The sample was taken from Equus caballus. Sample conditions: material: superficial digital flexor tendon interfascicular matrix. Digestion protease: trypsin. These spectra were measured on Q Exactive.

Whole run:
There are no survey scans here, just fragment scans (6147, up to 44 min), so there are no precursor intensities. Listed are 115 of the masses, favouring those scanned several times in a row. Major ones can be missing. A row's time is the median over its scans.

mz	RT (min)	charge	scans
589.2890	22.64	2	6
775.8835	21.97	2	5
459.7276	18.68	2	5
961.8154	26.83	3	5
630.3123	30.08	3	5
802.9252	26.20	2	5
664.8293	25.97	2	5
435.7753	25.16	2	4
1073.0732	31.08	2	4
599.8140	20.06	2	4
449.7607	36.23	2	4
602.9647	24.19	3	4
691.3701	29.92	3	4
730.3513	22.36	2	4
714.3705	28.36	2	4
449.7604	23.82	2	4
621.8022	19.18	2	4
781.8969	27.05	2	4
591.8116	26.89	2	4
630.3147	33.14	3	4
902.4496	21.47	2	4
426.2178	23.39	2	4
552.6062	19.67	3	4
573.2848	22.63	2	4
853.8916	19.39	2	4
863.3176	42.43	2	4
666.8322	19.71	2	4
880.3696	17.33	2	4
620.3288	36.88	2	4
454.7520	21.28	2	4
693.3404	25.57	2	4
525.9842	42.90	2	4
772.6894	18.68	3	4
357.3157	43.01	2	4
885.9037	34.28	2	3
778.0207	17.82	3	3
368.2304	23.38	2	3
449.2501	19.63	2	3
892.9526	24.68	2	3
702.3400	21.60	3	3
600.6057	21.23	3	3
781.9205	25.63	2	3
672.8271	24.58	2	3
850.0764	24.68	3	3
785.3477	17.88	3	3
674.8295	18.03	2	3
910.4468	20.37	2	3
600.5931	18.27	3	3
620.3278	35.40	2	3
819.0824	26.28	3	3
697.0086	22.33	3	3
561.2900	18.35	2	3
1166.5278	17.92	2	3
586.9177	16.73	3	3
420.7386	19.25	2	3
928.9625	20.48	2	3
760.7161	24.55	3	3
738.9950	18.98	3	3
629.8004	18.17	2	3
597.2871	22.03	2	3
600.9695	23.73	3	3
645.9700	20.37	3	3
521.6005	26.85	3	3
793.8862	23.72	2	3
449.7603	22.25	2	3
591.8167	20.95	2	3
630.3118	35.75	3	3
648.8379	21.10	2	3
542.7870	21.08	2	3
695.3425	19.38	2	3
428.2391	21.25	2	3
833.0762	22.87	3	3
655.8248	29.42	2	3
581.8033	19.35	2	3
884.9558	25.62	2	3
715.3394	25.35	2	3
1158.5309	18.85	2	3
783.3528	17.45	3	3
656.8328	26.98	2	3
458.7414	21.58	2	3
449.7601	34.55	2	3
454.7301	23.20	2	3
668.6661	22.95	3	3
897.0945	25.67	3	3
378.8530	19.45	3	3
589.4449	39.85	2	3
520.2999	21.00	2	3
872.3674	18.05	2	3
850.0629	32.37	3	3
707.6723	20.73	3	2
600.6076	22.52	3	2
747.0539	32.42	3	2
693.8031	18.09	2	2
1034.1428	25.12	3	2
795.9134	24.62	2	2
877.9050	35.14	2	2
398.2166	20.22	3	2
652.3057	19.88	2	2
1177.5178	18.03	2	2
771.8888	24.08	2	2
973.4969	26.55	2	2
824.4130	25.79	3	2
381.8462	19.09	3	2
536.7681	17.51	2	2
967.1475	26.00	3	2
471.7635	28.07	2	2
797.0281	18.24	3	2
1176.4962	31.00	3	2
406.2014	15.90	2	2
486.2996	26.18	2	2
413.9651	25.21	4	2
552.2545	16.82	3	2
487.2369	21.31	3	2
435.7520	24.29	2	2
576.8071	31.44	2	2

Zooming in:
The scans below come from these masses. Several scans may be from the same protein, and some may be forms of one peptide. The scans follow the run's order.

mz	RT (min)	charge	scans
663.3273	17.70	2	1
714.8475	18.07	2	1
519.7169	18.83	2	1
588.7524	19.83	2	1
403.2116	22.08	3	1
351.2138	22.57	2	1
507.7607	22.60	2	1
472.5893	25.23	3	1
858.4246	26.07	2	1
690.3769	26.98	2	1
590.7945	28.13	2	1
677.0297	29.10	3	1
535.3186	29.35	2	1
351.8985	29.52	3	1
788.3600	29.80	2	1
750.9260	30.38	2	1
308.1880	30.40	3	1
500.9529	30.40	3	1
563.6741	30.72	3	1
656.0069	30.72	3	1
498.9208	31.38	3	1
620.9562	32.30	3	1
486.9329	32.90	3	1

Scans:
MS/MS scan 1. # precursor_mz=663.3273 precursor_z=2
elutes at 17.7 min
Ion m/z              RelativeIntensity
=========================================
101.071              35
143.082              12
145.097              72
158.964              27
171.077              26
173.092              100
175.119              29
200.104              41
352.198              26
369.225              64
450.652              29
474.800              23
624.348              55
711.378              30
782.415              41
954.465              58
Matched peaks:
y1: 175.12
y3: 369.23
y6: 624.35
y7: 711.38
y8: 782.42
y10: 954.47
b2: 173.09
y3-NH3: 352.20
a2: 145.10
internal AA: 143.08
internal AQ: 200.10
imm Q: 101.07
Interpretation: TAAQGDASPGTPPR (confidence 99%)

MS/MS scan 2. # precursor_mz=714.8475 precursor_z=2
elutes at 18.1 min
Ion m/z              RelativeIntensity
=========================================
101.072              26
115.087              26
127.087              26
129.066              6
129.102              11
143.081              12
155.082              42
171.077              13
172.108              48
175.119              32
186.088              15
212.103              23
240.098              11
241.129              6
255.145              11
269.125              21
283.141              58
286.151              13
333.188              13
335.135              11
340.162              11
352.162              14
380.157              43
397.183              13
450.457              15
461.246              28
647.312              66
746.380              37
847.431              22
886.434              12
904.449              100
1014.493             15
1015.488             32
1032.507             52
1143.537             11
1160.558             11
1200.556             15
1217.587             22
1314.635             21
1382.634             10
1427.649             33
Matched peaks:
y1: 175.12
y3: 333.19
y4: 461.25
y6: 647.31
y7: 746.38
y8: 847.43
y9: 904.45
y10: 1032.51
y11: 1160.56
y12: 1217.59
y13: 1314.64
b3: 212.10
b4: 269.13
b5: 397.18
y9-H2O: 886.43
y10-H2O: 1014.49
y10-NH3: 1015.49
y11-NH3: 1143.54
y12-NH3: 1200.56
b5-NH3: 380.16
a4: 241.13
internal GP-CO: 127.09
internal GP: 155.08
internal GQ: 186.09
internal PGQ: 283.14
internal GPGQ: 340.16
imm Q: 101.07
Interpretation: GGPGQQGTVGEQGTR (confidence 99%)

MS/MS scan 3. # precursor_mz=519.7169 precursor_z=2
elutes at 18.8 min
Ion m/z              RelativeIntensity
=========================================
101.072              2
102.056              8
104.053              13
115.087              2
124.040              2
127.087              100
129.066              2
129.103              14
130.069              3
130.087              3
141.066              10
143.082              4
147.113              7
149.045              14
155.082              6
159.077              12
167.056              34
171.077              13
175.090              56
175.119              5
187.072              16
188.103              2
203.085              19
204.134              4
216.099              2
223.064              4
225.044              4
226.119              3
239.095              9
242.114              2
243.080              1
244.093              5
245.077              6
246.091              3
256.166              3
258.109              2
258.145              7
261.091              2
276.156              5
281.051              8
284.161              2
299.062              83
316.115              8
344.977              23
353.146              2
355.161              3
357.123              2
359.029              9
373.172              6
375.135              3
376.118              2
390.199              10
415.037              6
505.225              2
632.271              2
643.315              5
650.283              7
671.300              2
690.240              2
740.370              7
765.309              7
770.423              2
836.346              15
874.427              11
Matched peaks:
y1: 147.11
y2: 276.16
y3: 390.20
y5: 650.28
y6: 765.31
y7: 836.35
b2: 203.09
y1-H2O: 129.10
y1-NH3: 130.09
y2-H2O: 258.15
y3-NH3: 373.17
y5-H2O: 632.27
a2: 175.09
internal ADE: 316.12
internal EMN-H2O: 357.12
internal EMN: 375.14
internal DEM: 376.12
imm E: 102.06
imm M: 104.05
Interpretation: AMADEMNEK (confidence 99%)

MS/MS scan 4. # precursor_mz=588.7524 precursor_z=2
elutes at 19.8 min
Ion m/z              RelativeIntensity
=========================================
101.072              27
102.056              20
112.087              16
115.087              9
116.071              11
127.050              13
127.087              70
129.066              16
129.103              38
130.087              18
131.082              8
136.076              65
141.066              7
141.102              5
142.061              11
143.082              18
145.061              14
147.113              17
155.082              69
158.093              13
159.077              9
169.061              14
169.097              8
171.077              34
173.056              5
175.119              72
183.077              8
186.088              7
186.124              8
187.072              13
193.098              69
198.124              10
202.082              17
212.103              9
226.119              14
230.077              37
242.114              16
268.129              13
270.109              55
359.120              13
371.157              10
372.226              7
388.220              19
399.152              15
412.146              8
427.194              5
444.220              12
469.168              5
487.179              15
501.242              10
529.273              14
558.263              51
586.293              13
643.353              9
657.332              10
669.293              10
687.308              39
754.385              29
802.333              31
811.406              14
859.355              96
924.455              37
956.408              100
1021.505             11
Matched peaks:
y1: 175.12
y4: 444.22
y5: 501.24
y6: 558.26
y7: 687.31
y8: 802.33
y9: 859.36
y10: 956.41
y1-NH3: 158.09
y4-NH3: 427.19
y7-H2O: 669.29
a2: 193.10
internal GGP: 212.10
internal PGD: 270.11
internal GDEG: 359.12
internal PGDE: 399.15
imm E: 102.06
imm R-NH3: 112.09
imm Y: 136.08
Interpretation: GYPGDEGGPGDR (confidence 99%)

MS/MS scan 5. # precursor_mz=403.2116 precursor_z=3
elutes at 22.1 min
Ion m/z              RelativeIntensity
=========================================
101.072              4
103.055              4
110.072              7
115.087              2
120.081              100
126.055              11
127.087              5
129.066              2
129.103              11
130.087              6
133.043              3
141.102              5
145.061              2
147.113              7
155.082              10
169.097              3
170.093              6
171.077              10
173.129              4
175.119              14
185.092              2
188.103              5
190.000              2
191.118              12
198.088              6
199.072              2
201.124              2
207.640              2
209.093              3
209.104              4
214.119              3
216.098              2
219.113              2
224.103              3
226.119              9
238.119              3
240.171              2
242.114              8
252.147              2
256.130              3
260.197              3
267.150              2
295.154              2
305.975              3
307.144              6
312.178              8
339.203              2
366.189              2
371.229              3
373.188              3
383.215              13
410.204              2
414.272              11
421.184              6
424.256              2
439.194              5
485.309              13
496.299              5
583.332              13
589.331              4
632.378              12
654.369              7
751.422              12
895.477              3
Matched peaks:
y1: 175.12
y2: 312.18
y3: 383.22
y4: 496.30
y5: 583.33
y6: 654.37
y7: 751.42
y9: 895.48
b2: 216.10
y2-NH3: 295.15
y3-NH3: 366.19
b2-H2O: 198.09
b2-NH3: 199.07
b5-H2O: 439.19
a1: 101.07
a2: 188.10
internal SPG-H2O: 224.10
internal SPA-H2O: 238.12
internal SPG: 242.11
internal SPA: 256.13
internal PGSPA: 410.20
imm H: 110.07
Interpretation: QSPGSPASLAHR (confidence 99%)

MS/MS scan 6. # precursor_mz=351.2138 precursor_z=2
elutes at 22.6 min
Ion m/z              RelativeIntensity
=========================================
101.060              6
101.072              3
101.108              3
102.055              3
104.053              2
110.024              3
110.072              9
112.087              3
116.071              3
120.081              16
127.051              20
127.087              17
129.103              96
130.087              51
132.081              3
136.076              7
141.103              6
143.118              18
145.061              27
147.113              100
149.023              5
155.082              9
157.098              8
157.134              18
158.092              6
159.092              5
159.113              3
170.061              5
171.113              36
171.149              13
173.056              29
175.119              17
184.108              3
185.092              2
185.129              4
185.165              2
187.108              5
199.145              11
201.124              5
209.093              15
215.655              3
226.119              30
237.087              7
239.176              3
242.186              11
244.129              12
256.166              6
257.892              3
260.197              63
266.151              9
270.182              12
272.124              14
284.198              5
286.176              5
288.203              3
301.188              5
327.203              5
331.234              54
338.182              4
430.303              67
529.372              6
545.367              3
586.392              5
Matched peaks:
y1: 147.11
y2: 260.20
y3: 331.23
y4: 430.30
y4²⁺: 215.66
y5: 529.37
y6: 586.39
b2: 173.06
b3: 272.12
y1-H2O: 129.10
y1-NH3: 130.09
y2-H2O: 242.19
a2: 145.06
a3: 244.13
internal VA-CO: 143.12
internal GV: 157.10
internal AL-CO: 157.13
internal VA: 171.11
internal VV-CO: 171.15
internal AL: 185.13
internal VV: 199.15
internal GVV: 256.17
internal VVA: 270.18
internal VAL: 284.20
internal GVVA: 327.20
imm K: 101.11
Interpretation: DGVVALK (confidence 99%)

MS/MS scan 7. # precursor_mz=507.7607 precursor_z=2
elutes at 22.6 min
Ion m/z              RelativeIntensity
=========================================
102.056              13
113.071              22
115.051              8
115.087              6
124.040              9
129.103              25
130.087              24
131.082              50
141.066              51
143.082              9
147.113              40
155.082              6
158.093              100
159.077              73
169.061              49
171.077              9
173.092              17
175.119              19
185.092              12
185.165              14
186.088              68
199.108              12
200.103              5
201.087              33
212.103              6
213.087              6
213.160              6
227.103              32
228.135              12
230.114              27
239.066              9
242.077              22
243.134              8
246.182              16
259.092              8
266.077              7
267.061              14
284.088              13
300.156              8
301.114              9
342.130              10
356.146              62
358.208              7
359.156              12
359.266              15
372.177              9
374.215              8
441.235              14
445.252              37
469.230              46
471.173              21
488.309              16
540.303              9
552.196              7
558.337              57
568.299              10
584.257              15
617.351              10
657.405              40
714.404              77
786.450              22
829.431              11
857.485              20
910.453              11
Matched peaks:
y1: 147.11
y2: 246.18
y3: 359.27
y4: 488.31
y5: 617.35
y6: 714.40
y7: 829.43
b2: 186.09
b3: 301.11
y1-H2O: 129.10
y1-NH3: 130.09
b2-NH3: 169.06
b3-NH3: 284.09
a2: 158.09
internal DPE: 342.13
internal PEE: 356.15
internal EEL: 372.18
internal PEEL: 469.23
internal DPEE: 471.17
internal PEELV: 568.30
imm E: 102.06
Interpretation: NADPEELVK (confidence 99%)

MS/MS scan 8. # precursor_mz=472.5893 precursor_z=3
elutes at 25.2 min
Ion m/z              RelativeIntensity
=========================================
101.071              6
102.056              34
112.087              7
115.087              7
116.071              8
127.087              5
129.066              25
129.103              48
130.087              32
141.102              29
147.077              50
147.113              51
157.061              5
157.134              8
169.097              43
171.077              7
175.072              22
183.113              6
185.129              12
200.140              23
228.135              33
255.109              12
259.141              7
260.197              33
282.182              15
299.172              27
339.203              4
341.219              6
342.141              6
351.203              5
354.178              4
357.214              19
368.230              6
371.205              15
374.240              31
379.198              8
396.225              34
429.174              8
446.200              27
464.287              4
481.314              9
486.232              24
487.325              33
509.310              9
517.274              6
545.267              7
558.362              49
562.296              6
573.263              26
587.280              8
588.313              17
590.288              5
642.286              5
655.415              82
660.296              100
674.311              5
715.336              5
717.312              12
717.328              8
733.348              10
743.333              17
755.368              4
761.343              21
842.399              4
Matched peaks:
y1: 147.11
y2: 260.20
y3: 374.24
y4: 487.33
y5: 558.36
y6: 655.42
b2: 175.07
b4: 446.20
b5: 545.27
b6: 660.30
b7: 761.34
y1-H2O: 129.10
y1-NH3: 130.09
y3-NH3: 357.21
b2-H2O: 157.06
b4-NH3: 429.17
b6-H2O: 642.29
b7-H2O: 743.33
a2: 147.08
a5: 517.27
a7: 733.35
internal PA-CO: 141.10
internal AL-CO: 157.13
internal PA: 169.10
internal AL: 185.13
internal LN-CO: 200.14
internal LN: 228.14
internal PAL: 282.18
internal ALN: 299.17
internal LNL: 341.22
internal DRV: 371.21
internal PALN: 396.23
internal DRVD: 486.23
internal PALNL: 509.31
imm R-NH3: 112.09
Interpretation: SSDRVDTPALNLK (confidence 99%)

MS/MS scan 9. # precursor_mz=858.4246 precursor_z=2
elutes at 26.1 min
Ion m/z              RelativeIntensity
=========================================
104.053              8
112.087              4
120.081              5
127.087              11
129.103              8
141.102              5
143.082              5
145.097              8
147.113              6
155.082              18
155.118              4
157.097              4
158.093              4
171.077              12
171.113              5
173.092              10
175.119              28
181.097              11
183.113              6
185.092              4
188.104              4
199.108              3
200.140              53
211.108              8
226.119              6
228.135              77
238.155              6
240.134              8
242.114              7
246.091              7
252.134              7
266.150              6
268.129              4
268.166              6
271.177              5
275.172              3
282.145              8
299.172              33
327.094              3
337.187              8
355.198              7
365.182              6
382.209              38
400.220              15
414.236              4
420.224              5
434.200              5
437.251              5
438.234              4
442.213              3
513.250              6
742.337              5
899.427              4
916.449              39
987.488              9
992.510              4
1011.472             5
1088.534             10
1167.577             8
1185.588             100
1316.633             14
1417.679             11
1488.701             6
Matched peaks:
y1: 175.12
y4: 434.20
y9: 916.45
y10: 987.49
y11: 1088.53
y12: 1185.59
y13: 1316.63
y14: 1417.68
y15: 1488.70
b2: 228.14
b3: 299.17
b4: 400.22
y1-NH3: 158.09
y9-NH3: 899.43
y12-H2O: 1167.58
b2-NH3: 211.11
b3-NH3: 282.15
b4-H2O: 382.21
b5-H2O: 513.25
a2: 200.14
a3: 271.18
internal AT-CO: 145.10
internal AT-H2O: 155.08
internal PS-CO: 157.10
internal GL: 171.11
internal AT: 173.09
internal PT-H2O: 181.10
internal PS: 185.09
internal PT: 199.11
internal PSG: 242.11
internal PSGL: 355.20
imm M: 104.05
imm R-NH3: 112.09
Interpretation: NLATMPTAPSGLQSGDR (confidence 99%)

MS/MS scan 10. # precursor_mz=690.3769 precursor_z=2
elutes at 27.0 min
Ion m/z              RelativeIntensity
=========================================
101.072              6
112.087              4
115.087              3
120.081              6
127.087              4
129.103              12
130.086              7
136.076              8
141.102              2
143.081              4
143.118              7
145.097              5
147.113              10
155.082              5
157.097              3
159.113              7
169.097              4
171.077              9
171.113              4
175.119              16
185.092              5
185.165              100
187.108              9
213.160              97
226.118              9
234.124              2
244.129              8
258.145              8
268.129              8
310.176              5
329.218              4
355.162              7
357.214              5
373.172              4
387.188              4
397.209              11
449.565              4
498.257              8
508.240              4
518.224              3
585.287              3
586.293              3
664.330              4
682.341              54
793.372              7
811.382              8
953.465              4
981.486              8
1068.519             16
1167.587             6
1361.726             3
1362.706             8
Matched peaks:
y1: 147.11
y2: 310.18
y3: 397.21
y4: 498.26
y5: 585.29
y6: 682.34
y7: 811.38
y9: 981.49
y10: 1068.52
y11: 1167.59
b2: 213.16
y1-H2O: 129.10
y1-NH3: 130.09
y6-H2O: 664.33
y7-H2O: 793.37
a2: 185.17
internal GL-CO: 143.12
internal PS-CO: 157.10
internal VS-CO: 159.11
internal VS-H2O: 169.10
internal GL: 171.11
internal PS: 185.09
internal VS: 187.11
internal VSG-H2O: 226.12
internal VSG: 244.13
internal SGL: 258.15
internal LVSG: 357.21
internal PSTS: 373.17
internal SGLE: 387.19
imm Y: 136.08
Interpretation: VLVSGLEPSTSYK (confidence 99%)

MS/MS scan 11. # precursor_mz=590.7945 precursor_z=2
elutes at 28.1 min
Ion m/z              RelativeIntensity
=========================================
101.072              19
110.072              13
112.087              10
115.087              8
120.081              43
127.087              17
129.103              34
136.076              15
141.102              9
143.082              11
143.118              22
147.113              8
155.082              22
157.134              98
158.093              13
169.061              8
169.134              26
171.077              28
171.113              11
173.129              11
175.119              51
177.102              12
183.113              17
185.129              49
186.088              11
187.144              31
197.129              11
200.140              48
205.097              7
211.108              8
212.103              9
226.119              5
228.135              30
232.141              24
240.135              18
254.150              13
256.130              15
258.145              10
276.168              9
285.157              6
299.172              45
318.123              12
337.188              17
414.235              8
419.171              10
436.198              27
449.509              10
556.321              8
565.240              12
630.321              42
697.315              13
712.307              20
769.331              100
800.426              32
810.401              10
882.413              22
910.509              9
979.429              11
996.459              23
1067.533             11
Matched peaks:
y1: 175.12
y3: 436.20
y4: 565.24
y5: 712.31
y6: 769.33
y7: 882.41
y8: 996.46
b2: 185.13
b3: 299.17
y1-NH3: 158.09
y2-NH3: 318.12
y3-NH3: 419.17
y8-NH3: 979.43
a2: 157.13
internal IG-CO: 143.12
internal IG: 171.11
internal GF-CO: 177.10
internal LN-CO: 200.14
internal GF: 205.10
internal LN: 228.14
internal NIG: 285.16
imm R-NH3: 112.09
imm F: 120.08
Interpretation: ALNIGFETC[Carbamidomethyl]R (confidence 99%)

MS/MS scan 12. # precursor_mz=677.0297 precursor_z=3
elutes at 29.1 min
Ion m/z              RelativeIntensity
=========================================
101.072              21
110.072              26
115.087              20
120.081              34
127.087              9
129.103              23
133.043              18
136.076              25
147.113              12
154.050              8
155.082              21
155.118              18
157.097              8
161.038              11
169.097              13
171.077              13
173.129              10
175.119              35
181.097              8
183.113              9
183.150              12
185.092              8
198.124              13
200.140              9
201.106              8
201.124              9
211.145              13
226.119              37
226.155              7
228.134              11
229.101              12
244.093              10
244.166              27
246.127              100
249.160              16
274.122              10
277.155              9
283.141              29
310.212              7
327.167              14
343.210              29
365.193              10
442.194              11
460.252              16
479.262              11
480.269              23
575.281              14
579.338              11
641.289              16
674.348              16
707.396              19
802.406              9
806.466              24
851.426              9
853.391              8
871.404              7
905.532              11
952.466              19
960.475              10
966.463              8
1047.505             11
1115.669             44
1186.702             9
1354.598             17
Matched peaks:
y1: 175.12
y3: 343.21
y4: 480.27
y5: 579.34
y6: 707.40
y7: 806.47
y8: 905.53
y10: 1115.67
y11: 1186.70
b2: 274.12
a1: 133.04
a2: 246.13
internal PLV: 310.21
internal PQT: 327.17
internal QVH: 365.19
internal PQTD: 442.19
internal PQTDQA: 641.29
imm Q: 101.07
imm H: 110.07
Interpretation: C[Carbamidomethyl]LPQTDQAPLVVQVHPAR (confidence 99%)

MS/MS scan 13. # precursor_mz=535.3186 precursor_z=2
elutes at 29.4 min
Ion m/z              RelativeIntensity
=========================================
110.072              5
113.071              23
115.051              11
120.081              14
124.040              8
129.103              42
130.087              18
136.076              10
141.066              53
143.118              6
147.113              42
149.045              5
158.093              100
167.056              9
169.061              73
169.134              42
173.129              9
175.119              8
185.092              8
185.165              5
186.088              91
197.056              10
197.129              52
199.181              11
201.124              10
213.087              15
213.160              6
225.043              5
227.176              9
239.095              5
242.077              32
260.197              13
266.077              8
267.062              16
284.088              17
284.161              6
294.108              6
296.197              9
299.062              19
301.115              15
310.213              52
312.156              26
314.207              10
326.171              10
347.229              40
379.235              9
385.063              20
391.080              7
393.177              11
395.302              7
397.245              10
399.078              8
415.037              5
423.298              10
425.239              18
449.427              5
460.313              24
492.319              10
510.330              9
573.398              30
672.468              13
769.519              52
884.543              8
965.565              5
Matched peaks:
y1: 147.11
y2: 260.20
y3: 347.23
y4: 460.31
y5: 573.40
y6: 672.47
y7: 769.52
y8: 884.54
b2: 186.09
b3: 301.12
y1-H2O: 129.10
y1-NH3: 130.09
b2-NH3: 169.06
b3-NH3: 284.09
a2: 158.09
internal PV-CO: 169.13
internal IS-CO: 173.13
internal DP-CO: 185.09
internal VL-CO: 185.17
internal PV: 197.13
internal LI-CO: 199.18
internal IS: 201.12
internal DP: 213.09
internal VL: 213.16
internal LI: 227.18
internal LIS-H2O: 296.20
internal PVL: 310.21
internal DPV: 312.16
internal LIS: 314.21
internal PVLI: 423.30
internal DPVL: 425.24
internal PVLIS: 510.33
Interpretation: NADPVLISLK (confidence 99%)

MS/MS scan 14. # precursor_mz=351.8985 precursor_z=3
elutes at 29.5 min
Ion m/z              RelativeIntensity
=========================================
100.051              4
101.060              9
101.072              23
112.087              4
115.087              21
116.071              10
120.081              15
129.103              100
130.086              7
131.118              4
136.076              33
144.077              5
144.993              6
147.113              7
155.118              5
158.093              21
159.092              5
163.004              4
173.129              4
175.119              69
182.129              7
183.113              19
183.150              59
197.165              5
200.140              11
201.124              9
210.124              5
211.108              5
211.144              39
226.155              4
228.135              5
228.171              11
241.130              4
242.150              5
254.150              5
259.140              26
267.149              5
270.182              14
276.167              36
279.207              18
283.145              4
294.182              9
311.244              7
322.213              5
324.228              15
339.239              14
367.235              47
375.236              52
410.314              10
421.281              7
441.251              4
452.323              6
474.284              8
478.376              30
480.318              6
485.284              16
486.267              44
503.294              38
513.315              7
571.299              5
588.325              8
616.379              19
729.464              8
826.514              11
Matched peaks:
y1: 175.12
y2: 276.17
y3: 375.24
y4: 503.29
y5: 616.38
y6: 729.46
y7: 826.51
b2: 228.17
y1-NH3: 158.09
y2-NH3: 259.14
y4-H2O: 485.28
y4-NH3: 486.27
b2-NH3: 211.14
b4-NH3: 421.28
internal PLL: 324.23
internal KPL: 339.24
internal KPLL: 452.32
imm Q: 101.07
imm R-NH3: 112.09
Interpretation: VKPLLQVTR (confidence 98%)

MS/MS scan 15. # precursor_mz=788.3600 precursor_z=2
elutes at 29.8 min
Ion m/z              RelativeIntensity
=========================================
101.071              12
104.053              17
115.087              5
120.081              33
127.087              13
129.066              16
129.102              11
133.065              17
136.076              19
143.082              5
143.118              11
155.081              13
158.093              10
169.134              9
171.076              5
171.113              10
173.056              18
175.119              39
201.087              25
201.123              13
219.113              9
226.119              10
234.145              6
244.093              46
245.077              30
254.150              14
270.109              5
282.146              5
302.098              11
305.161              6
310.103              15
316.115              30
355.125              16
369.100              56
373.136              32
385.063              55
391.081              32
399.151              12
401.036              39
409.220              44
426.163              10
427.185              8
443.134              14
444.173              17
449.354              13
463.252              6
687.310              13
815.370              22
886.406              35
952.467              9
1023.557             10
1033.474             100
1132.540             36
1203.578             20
Matched peaks:
y1: 175.12
y3: 409.22
y5: 687.31
y6: 815.37
y7: 886.41
y8: 1033.47
y9: 1132.54
y10: 1203.58
b2: 129.07
b3: 244.09
b4: 373.14
b5: 444.17
y1-NH3: 158.09
y2-NH3: 305.16
b4-H2O: 355.13
b5-H2O: 426.16
a2: 101.07
internal AV-CO: 143.12
internal AV: 171.11
internal GD: 173.06
internal EA: 201.09
internal FA: 219.11
internal DE: 245.08
internal GDE: 302.10
internal DEA: 316.12
imm F: 120.08
imm Y: 136.08
Interpretation: AGDEAVFAQYDSFR (confidence 99%)

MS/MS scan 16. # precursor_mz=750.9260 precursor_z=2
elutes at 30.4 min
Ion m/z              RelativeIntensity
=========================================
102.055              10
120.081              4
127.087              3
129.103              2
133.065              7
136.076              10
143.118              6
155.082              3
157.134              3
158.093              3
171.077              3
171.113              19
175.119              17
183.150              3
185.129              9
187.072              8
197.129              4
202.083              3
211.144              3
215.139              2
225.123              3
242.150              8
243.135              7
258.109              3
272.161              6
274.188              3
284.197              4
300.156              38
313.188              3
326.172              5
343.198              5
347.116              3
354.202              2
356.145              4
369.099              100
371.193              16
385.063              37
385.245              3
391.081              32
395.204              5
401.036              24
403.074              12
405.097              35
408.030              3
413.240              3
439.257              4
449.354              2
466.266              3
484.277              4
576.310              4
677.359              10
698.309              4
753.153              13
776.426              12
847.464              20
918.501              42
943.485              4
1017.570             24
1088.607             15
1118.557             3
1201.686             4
Matched peaks:
y1: 175.12
y2: 274.19
y5: 576.31
y6: 677.36
y7: 776.43
y8: 847.46
y9: 918.50
y10: 1017.57
y11: 1088.61
y12: 1201.69
b2: 171.11
b3: 300.16
b4: 413.24
b5: 484.28
y1-NH3: 158.09
b5-H2O: 466.27
a2: 143.12
a3: 272.16
a4: 385.25
internal AVA: 242.15
internal LAV: 284.20
internal AVAA: 313.19
internal AAVT: 343.20
internal GELA: 371.19
imm E: 102.06
Interpretation: LGELAVAAVTSNTVR (confidence 99%)

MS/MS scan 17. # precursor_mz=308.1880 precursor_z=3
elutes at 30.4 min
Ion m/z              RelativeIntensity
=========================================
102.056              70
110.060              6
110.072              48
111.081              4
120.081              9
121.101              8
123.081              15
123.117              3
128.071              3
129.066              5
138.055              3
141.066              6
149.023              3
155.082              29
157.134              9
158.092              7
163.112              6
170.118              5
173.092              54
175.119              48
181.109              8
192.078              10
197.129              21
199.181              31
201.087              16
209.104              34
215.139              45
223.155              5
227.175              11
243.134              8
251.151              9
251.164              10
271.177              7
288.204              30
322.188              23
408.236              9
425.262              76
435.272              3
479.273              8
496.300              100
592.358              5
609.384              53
Matched peaks:
y1: 175.12
y2: 288.20
y3: 425.26
y4: 496.30
y5: 609.38
b2: 201.09
y1-NH3: 158.09
y2-NH3: 271.18
y3-NH3: 408.24
y4-NH3: 479.27
y5-NH3: 592.36
a2: 173.09
internal AH-CO: 181.11
internal LL-CO: 199.18
internal AH: 209.10
internal EL-CO: 215.14
internal HL-CO: 223.16
internal LL: 227.18
internal EL: 243.13
internal HL: 251.15
internal LAH: 322.19
internal LLAH: 435.27
imm E: 102.06
imm H: 110.07
Interpretation: AELLAHLR (confidence 99%)

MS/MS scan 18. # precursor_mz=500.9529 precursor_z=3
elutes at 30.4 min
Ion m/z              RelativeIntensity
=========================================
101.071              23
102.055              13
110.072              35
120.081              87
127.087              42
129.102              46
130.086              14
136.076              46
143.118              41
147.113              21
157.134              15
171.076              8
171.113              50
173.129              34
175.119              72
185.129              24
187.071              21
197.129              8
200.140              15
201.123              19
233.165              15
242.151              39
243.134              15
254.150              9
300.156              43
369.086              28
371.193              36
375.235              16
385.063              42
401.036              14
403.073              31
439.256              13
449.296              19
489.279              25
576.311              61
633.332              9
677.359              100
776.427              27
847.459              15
Same neutral mass as scan 16, in a different charge state and at about the same time. The peaks in common include that scan's b2, b3, y1, y5, y6, y7 and y8.
Matched peaks:
y1: 175.12
y3: 375.24
y4: 489.28
y5: 576.31
y6: 677.36
y7: 776.43
y8: 847.46
b2: 171.11
b3: 300.16
a2: 143.12
internal AVA: 242.15
internal GELA: 371.19
imm E: 102.06
Interpretation: LGELAVAAVTSNTVR (confidence 99%)

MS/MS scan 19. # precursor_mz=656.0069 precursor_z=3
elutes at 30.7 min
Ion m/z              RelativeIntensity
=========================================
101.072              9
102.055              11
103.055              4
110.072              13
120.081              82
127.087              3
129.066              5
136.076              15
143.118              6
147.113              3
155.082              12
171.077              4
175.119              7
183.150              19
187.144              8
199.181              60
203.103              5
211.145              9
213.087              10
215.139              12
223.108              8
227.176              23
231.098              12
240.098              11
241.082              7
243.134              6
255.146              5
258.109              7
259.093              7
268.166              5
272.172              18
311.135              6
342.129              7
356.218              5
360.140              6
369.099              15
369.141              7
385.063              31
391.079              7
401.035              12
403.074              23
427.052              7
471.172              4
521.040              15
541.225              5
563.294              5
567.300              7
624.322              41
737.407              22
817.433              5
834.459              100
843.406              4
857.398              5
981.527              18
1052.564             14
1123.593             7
Matched peaks:
y1: 175.12
y2: 272.17
y5: 567.30
y6: 624.32
y7: 737.41
y8: 834.46
y9: 981.53
y10: 1052.56
y11: 1123.59
b2: 227.18
b3: 356.22
b7: 843.41
y2-NH3: 255.15
y8-NH3: 817.43
a2: 199.18
internal PL-CO: 183.15
internal ET-CO: 203.10
internal PL: 211.15
internal ET-H2O: 213.09
internal LE-CO: 215.14
internal ET: 231.10
internal EQ-H2O: 240.10
internal EE-H2O: 241.08
internal LE: 243.13
internal EQ: 258.11
internal EE: 259.09
internal PLG: 268.17
internal ETE-H2O: 342.13
internal ETE: 360.14
internal PLGGTH: 563.29
imm Q: 101.07
imm E: 102.06
imm H: 110.07
imm F: 120.08
Interpretation: LLETEEQAAFPLGGTHPR (confidence 99%)

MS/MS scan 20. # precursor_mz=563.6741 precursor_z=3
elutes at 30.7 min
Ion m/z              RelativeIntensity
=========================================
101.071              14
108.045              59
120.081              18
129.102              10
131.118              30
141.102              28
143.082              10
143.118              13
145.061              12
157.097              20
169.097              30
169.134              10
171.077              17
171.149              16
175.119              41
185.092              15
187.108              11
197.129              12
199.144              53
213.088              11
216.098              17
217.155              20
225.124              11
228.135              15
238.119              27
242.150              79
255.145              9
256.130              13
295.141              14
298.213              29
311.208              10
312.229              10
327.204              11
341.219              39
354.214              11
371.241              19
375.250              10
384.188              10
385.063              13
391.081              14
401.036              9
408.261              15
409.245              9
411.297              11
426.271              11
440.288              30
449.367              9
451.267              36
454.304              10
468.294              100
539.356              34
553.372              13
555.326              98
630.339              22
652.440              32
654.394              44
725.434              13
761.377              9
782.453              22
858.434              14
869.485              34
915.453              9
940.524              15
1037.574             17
Matched peaks:
y1: 175.12
y3: 371.24
y4: 468.29
y5: 555.33
y6: 654.39
y7: 725.43
y8: 782.45
y9: 869.49
y10: 940.52
y11: 1037.57
b2: 242.15
b3: 341.22
b4: 440.29
b5: 539.36
b6: 652.44
y3-NH3: 354.21
y4-NH3: 451.27
b2-NH3: 225.12
internal PA-CO: 141.10
internal SG: 145.06
internal SP-CO: 157.10
internal PA: 169.10
internal PV-CO: 169.13
internal VV-CO: 171.15
internal SP: 185.09
internal VS: 187.11
internal PV: 197.13
internal VV: 199.14
internal ASG: 216.10
internal QV: 228.14
internal PAS-H2O: 238.12
internal PAS: 256.13
internal VVV: 298.21
internal VVL: 312.23
internal QVV: 327.20
internal PASGA: 384.19
internal VVVL: 411.30
internal QVVV: 426.27
imm Q: 101.07
Interpretation: IQVVVLPASGAVSPPVR (confidence 99%)

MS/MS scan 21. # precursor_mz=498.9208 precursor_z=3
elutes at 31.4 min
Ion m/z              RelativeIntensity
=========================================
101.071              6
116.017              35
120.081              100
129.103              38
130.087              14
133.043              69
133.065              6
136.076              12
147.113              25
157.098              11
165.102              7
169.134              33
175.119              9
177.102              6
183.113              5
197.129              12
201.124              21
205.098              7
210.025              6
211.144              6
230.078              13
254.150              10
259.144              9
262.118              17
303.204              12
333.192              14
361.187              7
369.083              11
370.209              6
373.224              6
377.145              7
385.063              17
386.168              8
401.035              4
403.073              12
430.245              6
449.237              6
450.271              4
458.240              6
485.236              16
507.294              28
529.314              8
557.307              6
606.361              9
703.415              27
Matched peaks:
y1: 147.11
y3: 303.20
y4: 450.27
y5: 507.29
y5²⁺: 254.15
y6: 606.36
y7: 703.42
b2: 157.10
b4: 370.21
b5: 485.24
y1-NH3: 130.09
a2: 129.10
internal PV-CO: 169.13
internal GF-CO: 177.10
internal PV: 197.13
internal GF: 205.10
internal ND: 230.08
internal GFG: 262.12
internal VGFG: 361.19
internal NDF: 377.15
internal GVND: 386.17
internal PVGFG: 458.24
internal PVGFGV: 557.31
imm F: 120.08
imm C(cam): 133.04
Interpretation: VGVNDFC[Carbamidomethyl]PVGFGVK (confidence 99%)

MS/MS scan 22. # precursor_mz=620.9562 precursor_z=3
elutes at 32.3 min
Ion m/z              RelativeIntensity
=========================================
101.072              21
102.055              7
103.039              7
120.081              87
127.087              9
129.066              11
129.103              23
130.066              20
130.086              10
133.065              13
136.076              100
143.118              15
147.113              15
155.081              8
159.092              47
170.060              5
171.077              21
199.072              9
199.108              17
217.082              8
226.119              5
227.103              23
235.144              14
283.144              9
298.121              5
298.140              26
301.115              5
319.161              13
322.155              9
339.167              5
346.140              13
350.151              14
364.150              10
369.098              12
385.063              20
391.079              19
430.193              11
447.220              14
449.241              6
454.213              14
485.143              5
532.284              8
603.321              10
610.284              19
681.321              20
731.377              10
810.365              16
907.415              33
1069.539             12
Matched peaks:
y1: 147.11
y3: 319.16
y4: 447.22
y5: 610.28
y6: 681.32
y7: 810.37
y8: 907.42
y8²⁺: 454.21
b2: 217.08
b3: 364.15
y1-H2O: 129.10
y1-NH3: 130.09
y4-NH3: 430.19
b2-H2O: 199.07
b3-H2O: 346.14
a1: 102.06
internal PE-CO: 199.11
internal PE: 227.10
internal PEA: 298.14
internal QGD: 301.12
internal YW-CO: 322.16
internal YW: 350.15
imm Q: 101.07
imm F: 120.08
imm Y: 136.08
imm W: 159.09
Interpretation: ESFYWQLPEAYQGDK (confidence 99%)

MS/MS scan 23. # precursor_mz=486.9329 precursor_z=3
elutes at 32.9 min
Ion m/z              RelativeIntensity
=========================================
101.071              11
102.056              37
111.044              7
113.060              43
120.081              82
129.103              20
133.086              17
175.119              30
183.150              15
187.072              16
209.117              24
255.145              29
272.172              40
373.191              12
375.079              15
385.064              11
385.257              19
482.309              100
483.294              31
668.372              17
Matched peaks:
y1: 175.12
y2: 272.17
y3: 385.26
y4: 482.31
y6: 668.37
b3: 373.19
y2-NH3: 255.15
internal GE: 187.07
imm Q: 101.07
imm E: 102.06
imm F: 120.08
Interpretation: IQMLSFAGEPLPR (confidence 99%)

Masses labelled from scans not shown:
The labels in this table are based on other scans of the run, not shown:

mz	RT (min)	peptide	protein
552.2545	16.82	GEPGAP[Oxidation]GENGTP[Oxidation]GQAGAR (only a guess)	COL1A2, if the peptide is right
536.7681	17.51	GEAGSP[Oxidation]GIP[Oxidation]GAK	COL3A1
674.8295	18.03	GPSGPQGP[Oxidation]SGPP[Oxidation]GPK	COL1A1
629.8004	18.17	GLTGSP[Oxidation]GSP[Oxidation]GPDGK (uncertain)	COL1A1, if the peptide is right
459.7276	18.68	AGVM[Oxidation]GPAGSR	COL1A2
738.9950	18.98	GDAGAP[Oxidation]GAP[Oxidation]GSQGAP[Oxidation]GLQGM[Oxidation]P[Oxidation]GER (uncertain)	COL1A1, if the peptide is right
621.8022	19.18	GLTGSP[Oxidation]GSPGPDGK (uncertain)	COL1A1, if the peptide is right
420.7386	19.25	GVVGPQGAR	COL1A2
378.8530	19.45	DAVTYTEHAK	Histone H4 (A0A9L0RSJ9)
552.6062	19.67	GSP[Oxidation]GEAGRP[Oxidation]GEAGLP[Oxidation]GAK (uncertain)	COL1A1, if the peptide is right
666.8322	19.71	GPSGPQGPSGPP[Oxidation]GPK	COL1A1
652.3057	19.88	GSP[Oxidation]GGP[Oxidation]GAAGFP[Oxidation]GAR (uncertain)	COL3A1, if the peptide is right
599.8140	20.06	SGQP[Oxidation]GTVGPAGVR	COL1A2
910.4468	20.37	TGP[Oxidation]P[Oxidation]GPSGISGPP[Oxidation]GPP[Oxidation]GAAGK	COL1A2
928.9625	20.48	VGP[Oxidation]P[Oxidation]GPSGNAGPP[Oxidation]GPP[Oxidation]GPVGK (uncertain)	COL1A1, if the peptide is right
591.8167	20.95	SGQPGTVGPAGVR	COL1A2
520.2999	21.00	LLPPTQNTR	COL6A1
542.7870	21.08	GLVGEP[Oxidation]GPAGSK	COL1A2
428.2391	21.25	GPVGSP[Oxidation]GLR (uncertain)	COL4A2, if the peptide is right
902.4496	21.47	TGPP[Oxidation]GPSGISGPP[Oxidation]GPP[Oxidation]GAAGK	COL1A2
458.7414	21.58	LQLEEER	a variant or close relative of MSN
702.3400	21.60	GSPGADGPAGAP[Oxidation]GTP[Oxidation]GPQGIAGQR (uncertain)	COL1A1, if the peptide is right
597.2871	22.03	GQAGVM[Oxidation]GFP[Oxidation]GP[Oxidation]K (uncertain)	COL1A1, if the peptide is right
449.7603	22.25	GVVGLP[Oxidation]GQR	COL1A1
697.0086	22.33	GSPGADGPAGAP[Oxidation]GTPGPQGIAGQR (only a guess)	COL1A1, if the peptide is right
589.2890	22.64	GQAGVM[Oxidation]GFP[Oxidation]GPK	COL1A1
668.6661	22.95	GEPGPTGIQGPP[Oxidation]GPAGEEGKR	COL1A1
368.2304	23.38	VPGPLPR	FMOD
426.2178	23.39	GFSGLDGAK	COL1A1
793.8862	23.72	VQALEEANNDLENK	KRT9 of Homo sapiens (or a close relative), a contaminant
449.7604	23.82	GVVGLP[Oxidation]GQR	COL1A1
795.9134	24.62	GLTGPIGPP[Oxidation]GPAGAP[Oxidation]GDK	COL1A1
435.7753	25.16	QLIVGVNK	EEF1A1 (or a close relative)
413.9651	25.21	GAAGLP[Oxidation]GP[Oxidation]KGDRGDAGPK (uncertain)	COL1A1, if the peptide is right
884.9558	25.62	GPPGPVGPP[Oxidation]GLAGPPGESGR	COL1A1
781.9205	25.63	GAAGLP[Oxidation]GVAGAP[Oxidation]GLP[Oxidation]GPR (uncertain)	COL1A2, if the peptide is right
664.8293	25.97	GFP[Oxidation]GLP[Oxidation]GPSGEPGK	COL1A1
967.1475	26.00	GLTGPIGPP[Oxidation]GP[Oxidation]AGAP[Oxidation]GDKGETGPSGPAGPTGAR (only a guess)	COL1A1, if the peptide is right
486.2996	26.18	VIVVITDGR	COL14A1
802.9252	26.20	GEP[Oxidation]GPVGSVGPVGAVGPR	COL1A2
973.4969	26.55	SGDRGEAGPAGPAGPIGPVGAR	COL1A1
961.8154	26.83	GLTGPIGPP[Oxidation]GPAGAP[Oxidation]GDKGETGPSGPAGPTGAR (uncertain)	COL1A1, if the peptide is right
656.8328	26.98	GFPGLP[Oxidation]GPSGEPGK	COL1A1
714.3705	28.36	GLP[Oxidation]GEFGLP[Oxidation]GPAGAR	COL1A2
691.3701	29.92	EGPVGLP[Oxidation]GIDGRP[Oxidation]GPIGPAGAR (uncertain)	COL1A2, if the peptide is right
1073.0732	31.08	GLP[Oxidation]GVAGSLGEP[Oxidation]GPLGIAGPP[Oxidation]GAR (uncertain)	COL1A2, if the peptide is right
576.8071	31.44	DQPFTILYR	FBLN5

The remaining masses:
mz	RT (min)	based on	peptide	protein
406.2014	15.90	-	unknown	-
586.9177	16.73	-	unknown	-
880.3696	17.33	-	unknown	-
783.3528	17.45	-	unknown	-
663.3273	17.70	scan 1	TAAQGDASPGTPPR	TNXB
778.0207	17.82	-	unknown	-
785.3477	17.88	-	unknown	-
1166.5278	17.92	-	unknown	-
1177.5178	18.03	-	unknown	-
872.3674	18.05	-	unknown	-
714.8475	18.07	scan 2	GGPGQQGTVGEQGTR	COL6A3
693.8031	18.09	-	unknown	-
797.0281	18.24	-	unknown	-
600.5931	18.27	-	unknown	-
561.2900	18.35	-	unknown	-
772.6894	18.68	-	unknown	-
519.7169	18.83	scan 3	AMADEMNEK	CAV1
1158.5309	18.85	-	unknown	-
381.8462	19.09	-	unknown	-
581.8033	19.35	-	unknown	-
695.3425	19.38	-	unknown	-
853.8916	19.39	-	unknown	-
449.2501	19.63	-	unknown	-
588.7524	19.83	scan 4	GYPGDEGGPGDR	COL6A3
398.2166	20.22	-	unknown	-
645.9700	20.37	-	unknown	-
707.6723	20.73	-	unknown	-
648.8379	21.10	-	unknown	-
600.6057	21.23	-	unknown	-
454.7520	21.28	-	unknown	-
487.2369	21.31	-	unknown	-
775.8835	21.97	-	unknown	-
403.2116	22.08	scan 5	QSPGSPASLAHR	HSPG2
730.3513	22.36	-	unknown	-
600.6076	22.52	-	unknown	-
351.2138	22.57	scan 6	DGVVALK	COL6A3
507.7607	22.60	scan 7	NADPEELVK	COL6A3
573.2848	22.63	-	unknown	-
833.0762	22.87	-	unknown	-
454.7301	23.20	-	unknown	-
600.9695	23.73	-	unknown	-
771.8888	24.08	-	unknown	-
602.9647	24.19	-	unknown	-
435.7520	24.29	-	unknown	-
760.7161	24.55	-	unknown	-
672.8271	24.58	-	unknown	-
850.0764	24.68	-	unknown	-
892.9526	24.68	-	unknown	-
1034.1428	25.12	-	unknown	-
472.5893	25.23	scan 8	SSDRVDTPALNLK	COL6A3
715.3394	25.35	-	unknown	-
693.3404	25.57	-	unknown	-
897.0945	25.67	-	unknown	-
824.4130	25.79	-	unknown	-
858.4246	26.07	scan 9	NLATMPTAPSGLQSGDR	Amine oxidase (F6T7X3)
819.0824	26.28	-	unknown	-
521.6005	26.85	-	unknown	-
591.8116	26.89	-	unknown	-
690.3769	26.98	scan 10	VLVSGLEPSTSYK	TNXB
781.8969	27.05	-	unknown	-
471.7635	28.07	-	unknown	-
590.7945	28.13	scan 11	ALNIGFETC[Carbamidomethyl]R	CD44
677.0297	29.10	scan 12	C[Carbamidomethyl]LPQTDQAPLVVQVHPAR	HSPG2
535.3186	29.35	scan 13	NADPVLISLK	CORO1C
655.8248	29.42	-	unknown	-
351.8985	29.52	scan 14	VKPLLQVTR	MYH11
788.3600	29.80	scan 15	AGDEAVFAQYDSFR	TNXB
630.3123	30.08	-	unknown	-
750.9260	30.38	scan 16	LGELAVAAVTSNTVR	TNXB
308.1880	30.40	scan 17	AELLAHLR	COL6A3
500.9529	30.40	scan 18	LGELAVAAVTSNTVR	TNXB
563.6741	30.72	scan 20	IQVVVLPASGAVSPPVR	HSPG2
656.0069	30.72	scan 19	LLETEEQAAFPLGGTHPR	Amine oxidase (F6T7X3)
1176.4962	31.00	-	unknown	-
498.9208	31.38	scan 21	VGVNDFC[Carbamidomethyl]PVGFGVK	BGN
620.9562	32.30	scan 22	ESFYWQLPEAYQGDK	HSPG2
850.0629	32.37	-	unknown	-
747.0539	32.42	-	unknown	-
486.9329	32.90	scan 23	IQMLSFAGEPLPR	Amine oxidase (F6T7X3)
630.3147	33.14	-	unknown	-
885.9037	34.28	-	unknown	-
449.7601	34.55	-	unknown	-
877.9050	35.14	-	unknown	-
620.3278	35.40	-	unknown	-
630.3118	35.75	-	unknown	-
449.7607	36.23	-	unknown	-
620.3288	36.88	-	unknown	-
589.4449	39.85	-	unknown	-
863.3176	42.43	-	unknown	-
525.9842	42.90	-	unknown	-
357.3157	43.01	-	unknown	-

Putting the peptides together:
- Scans 1, 10, 15, 16 and 18: 4 peptides of Tenascin XB (TNXB, A0A9L0S3K2). These scans cover residues 1940-1953, 3489-3503, 3836-3848 and 4351-4364 of its 4471 residues.
- Scans 2, 4, 6, 7, 8 and 17: 6 peptides of Collagen alpha-3(VI) chain (COL6A3, A0A5F5PTP6). These scans cover residues 470-476, 806-813, 1058-1070, 1478-1486, 2168-2179 and 2319-2333 of its 3273 residues.
- Scans 5, 12, 20 and 22: 4 peptides of Basement membrane-specific heparan sulfate proteoglycan core protein (HSPG2, F7C0I7). These scans cover residues 1393-1407, 1668-1685, 2038-2054 and 3720-3731 of its 4423 residues.
- Scans 9, 19 and 23: 3 peptides of Amine oxidase (F6T7X3). These scans cover residues 207-223, 568-585 and 605-617 of its 775 residues.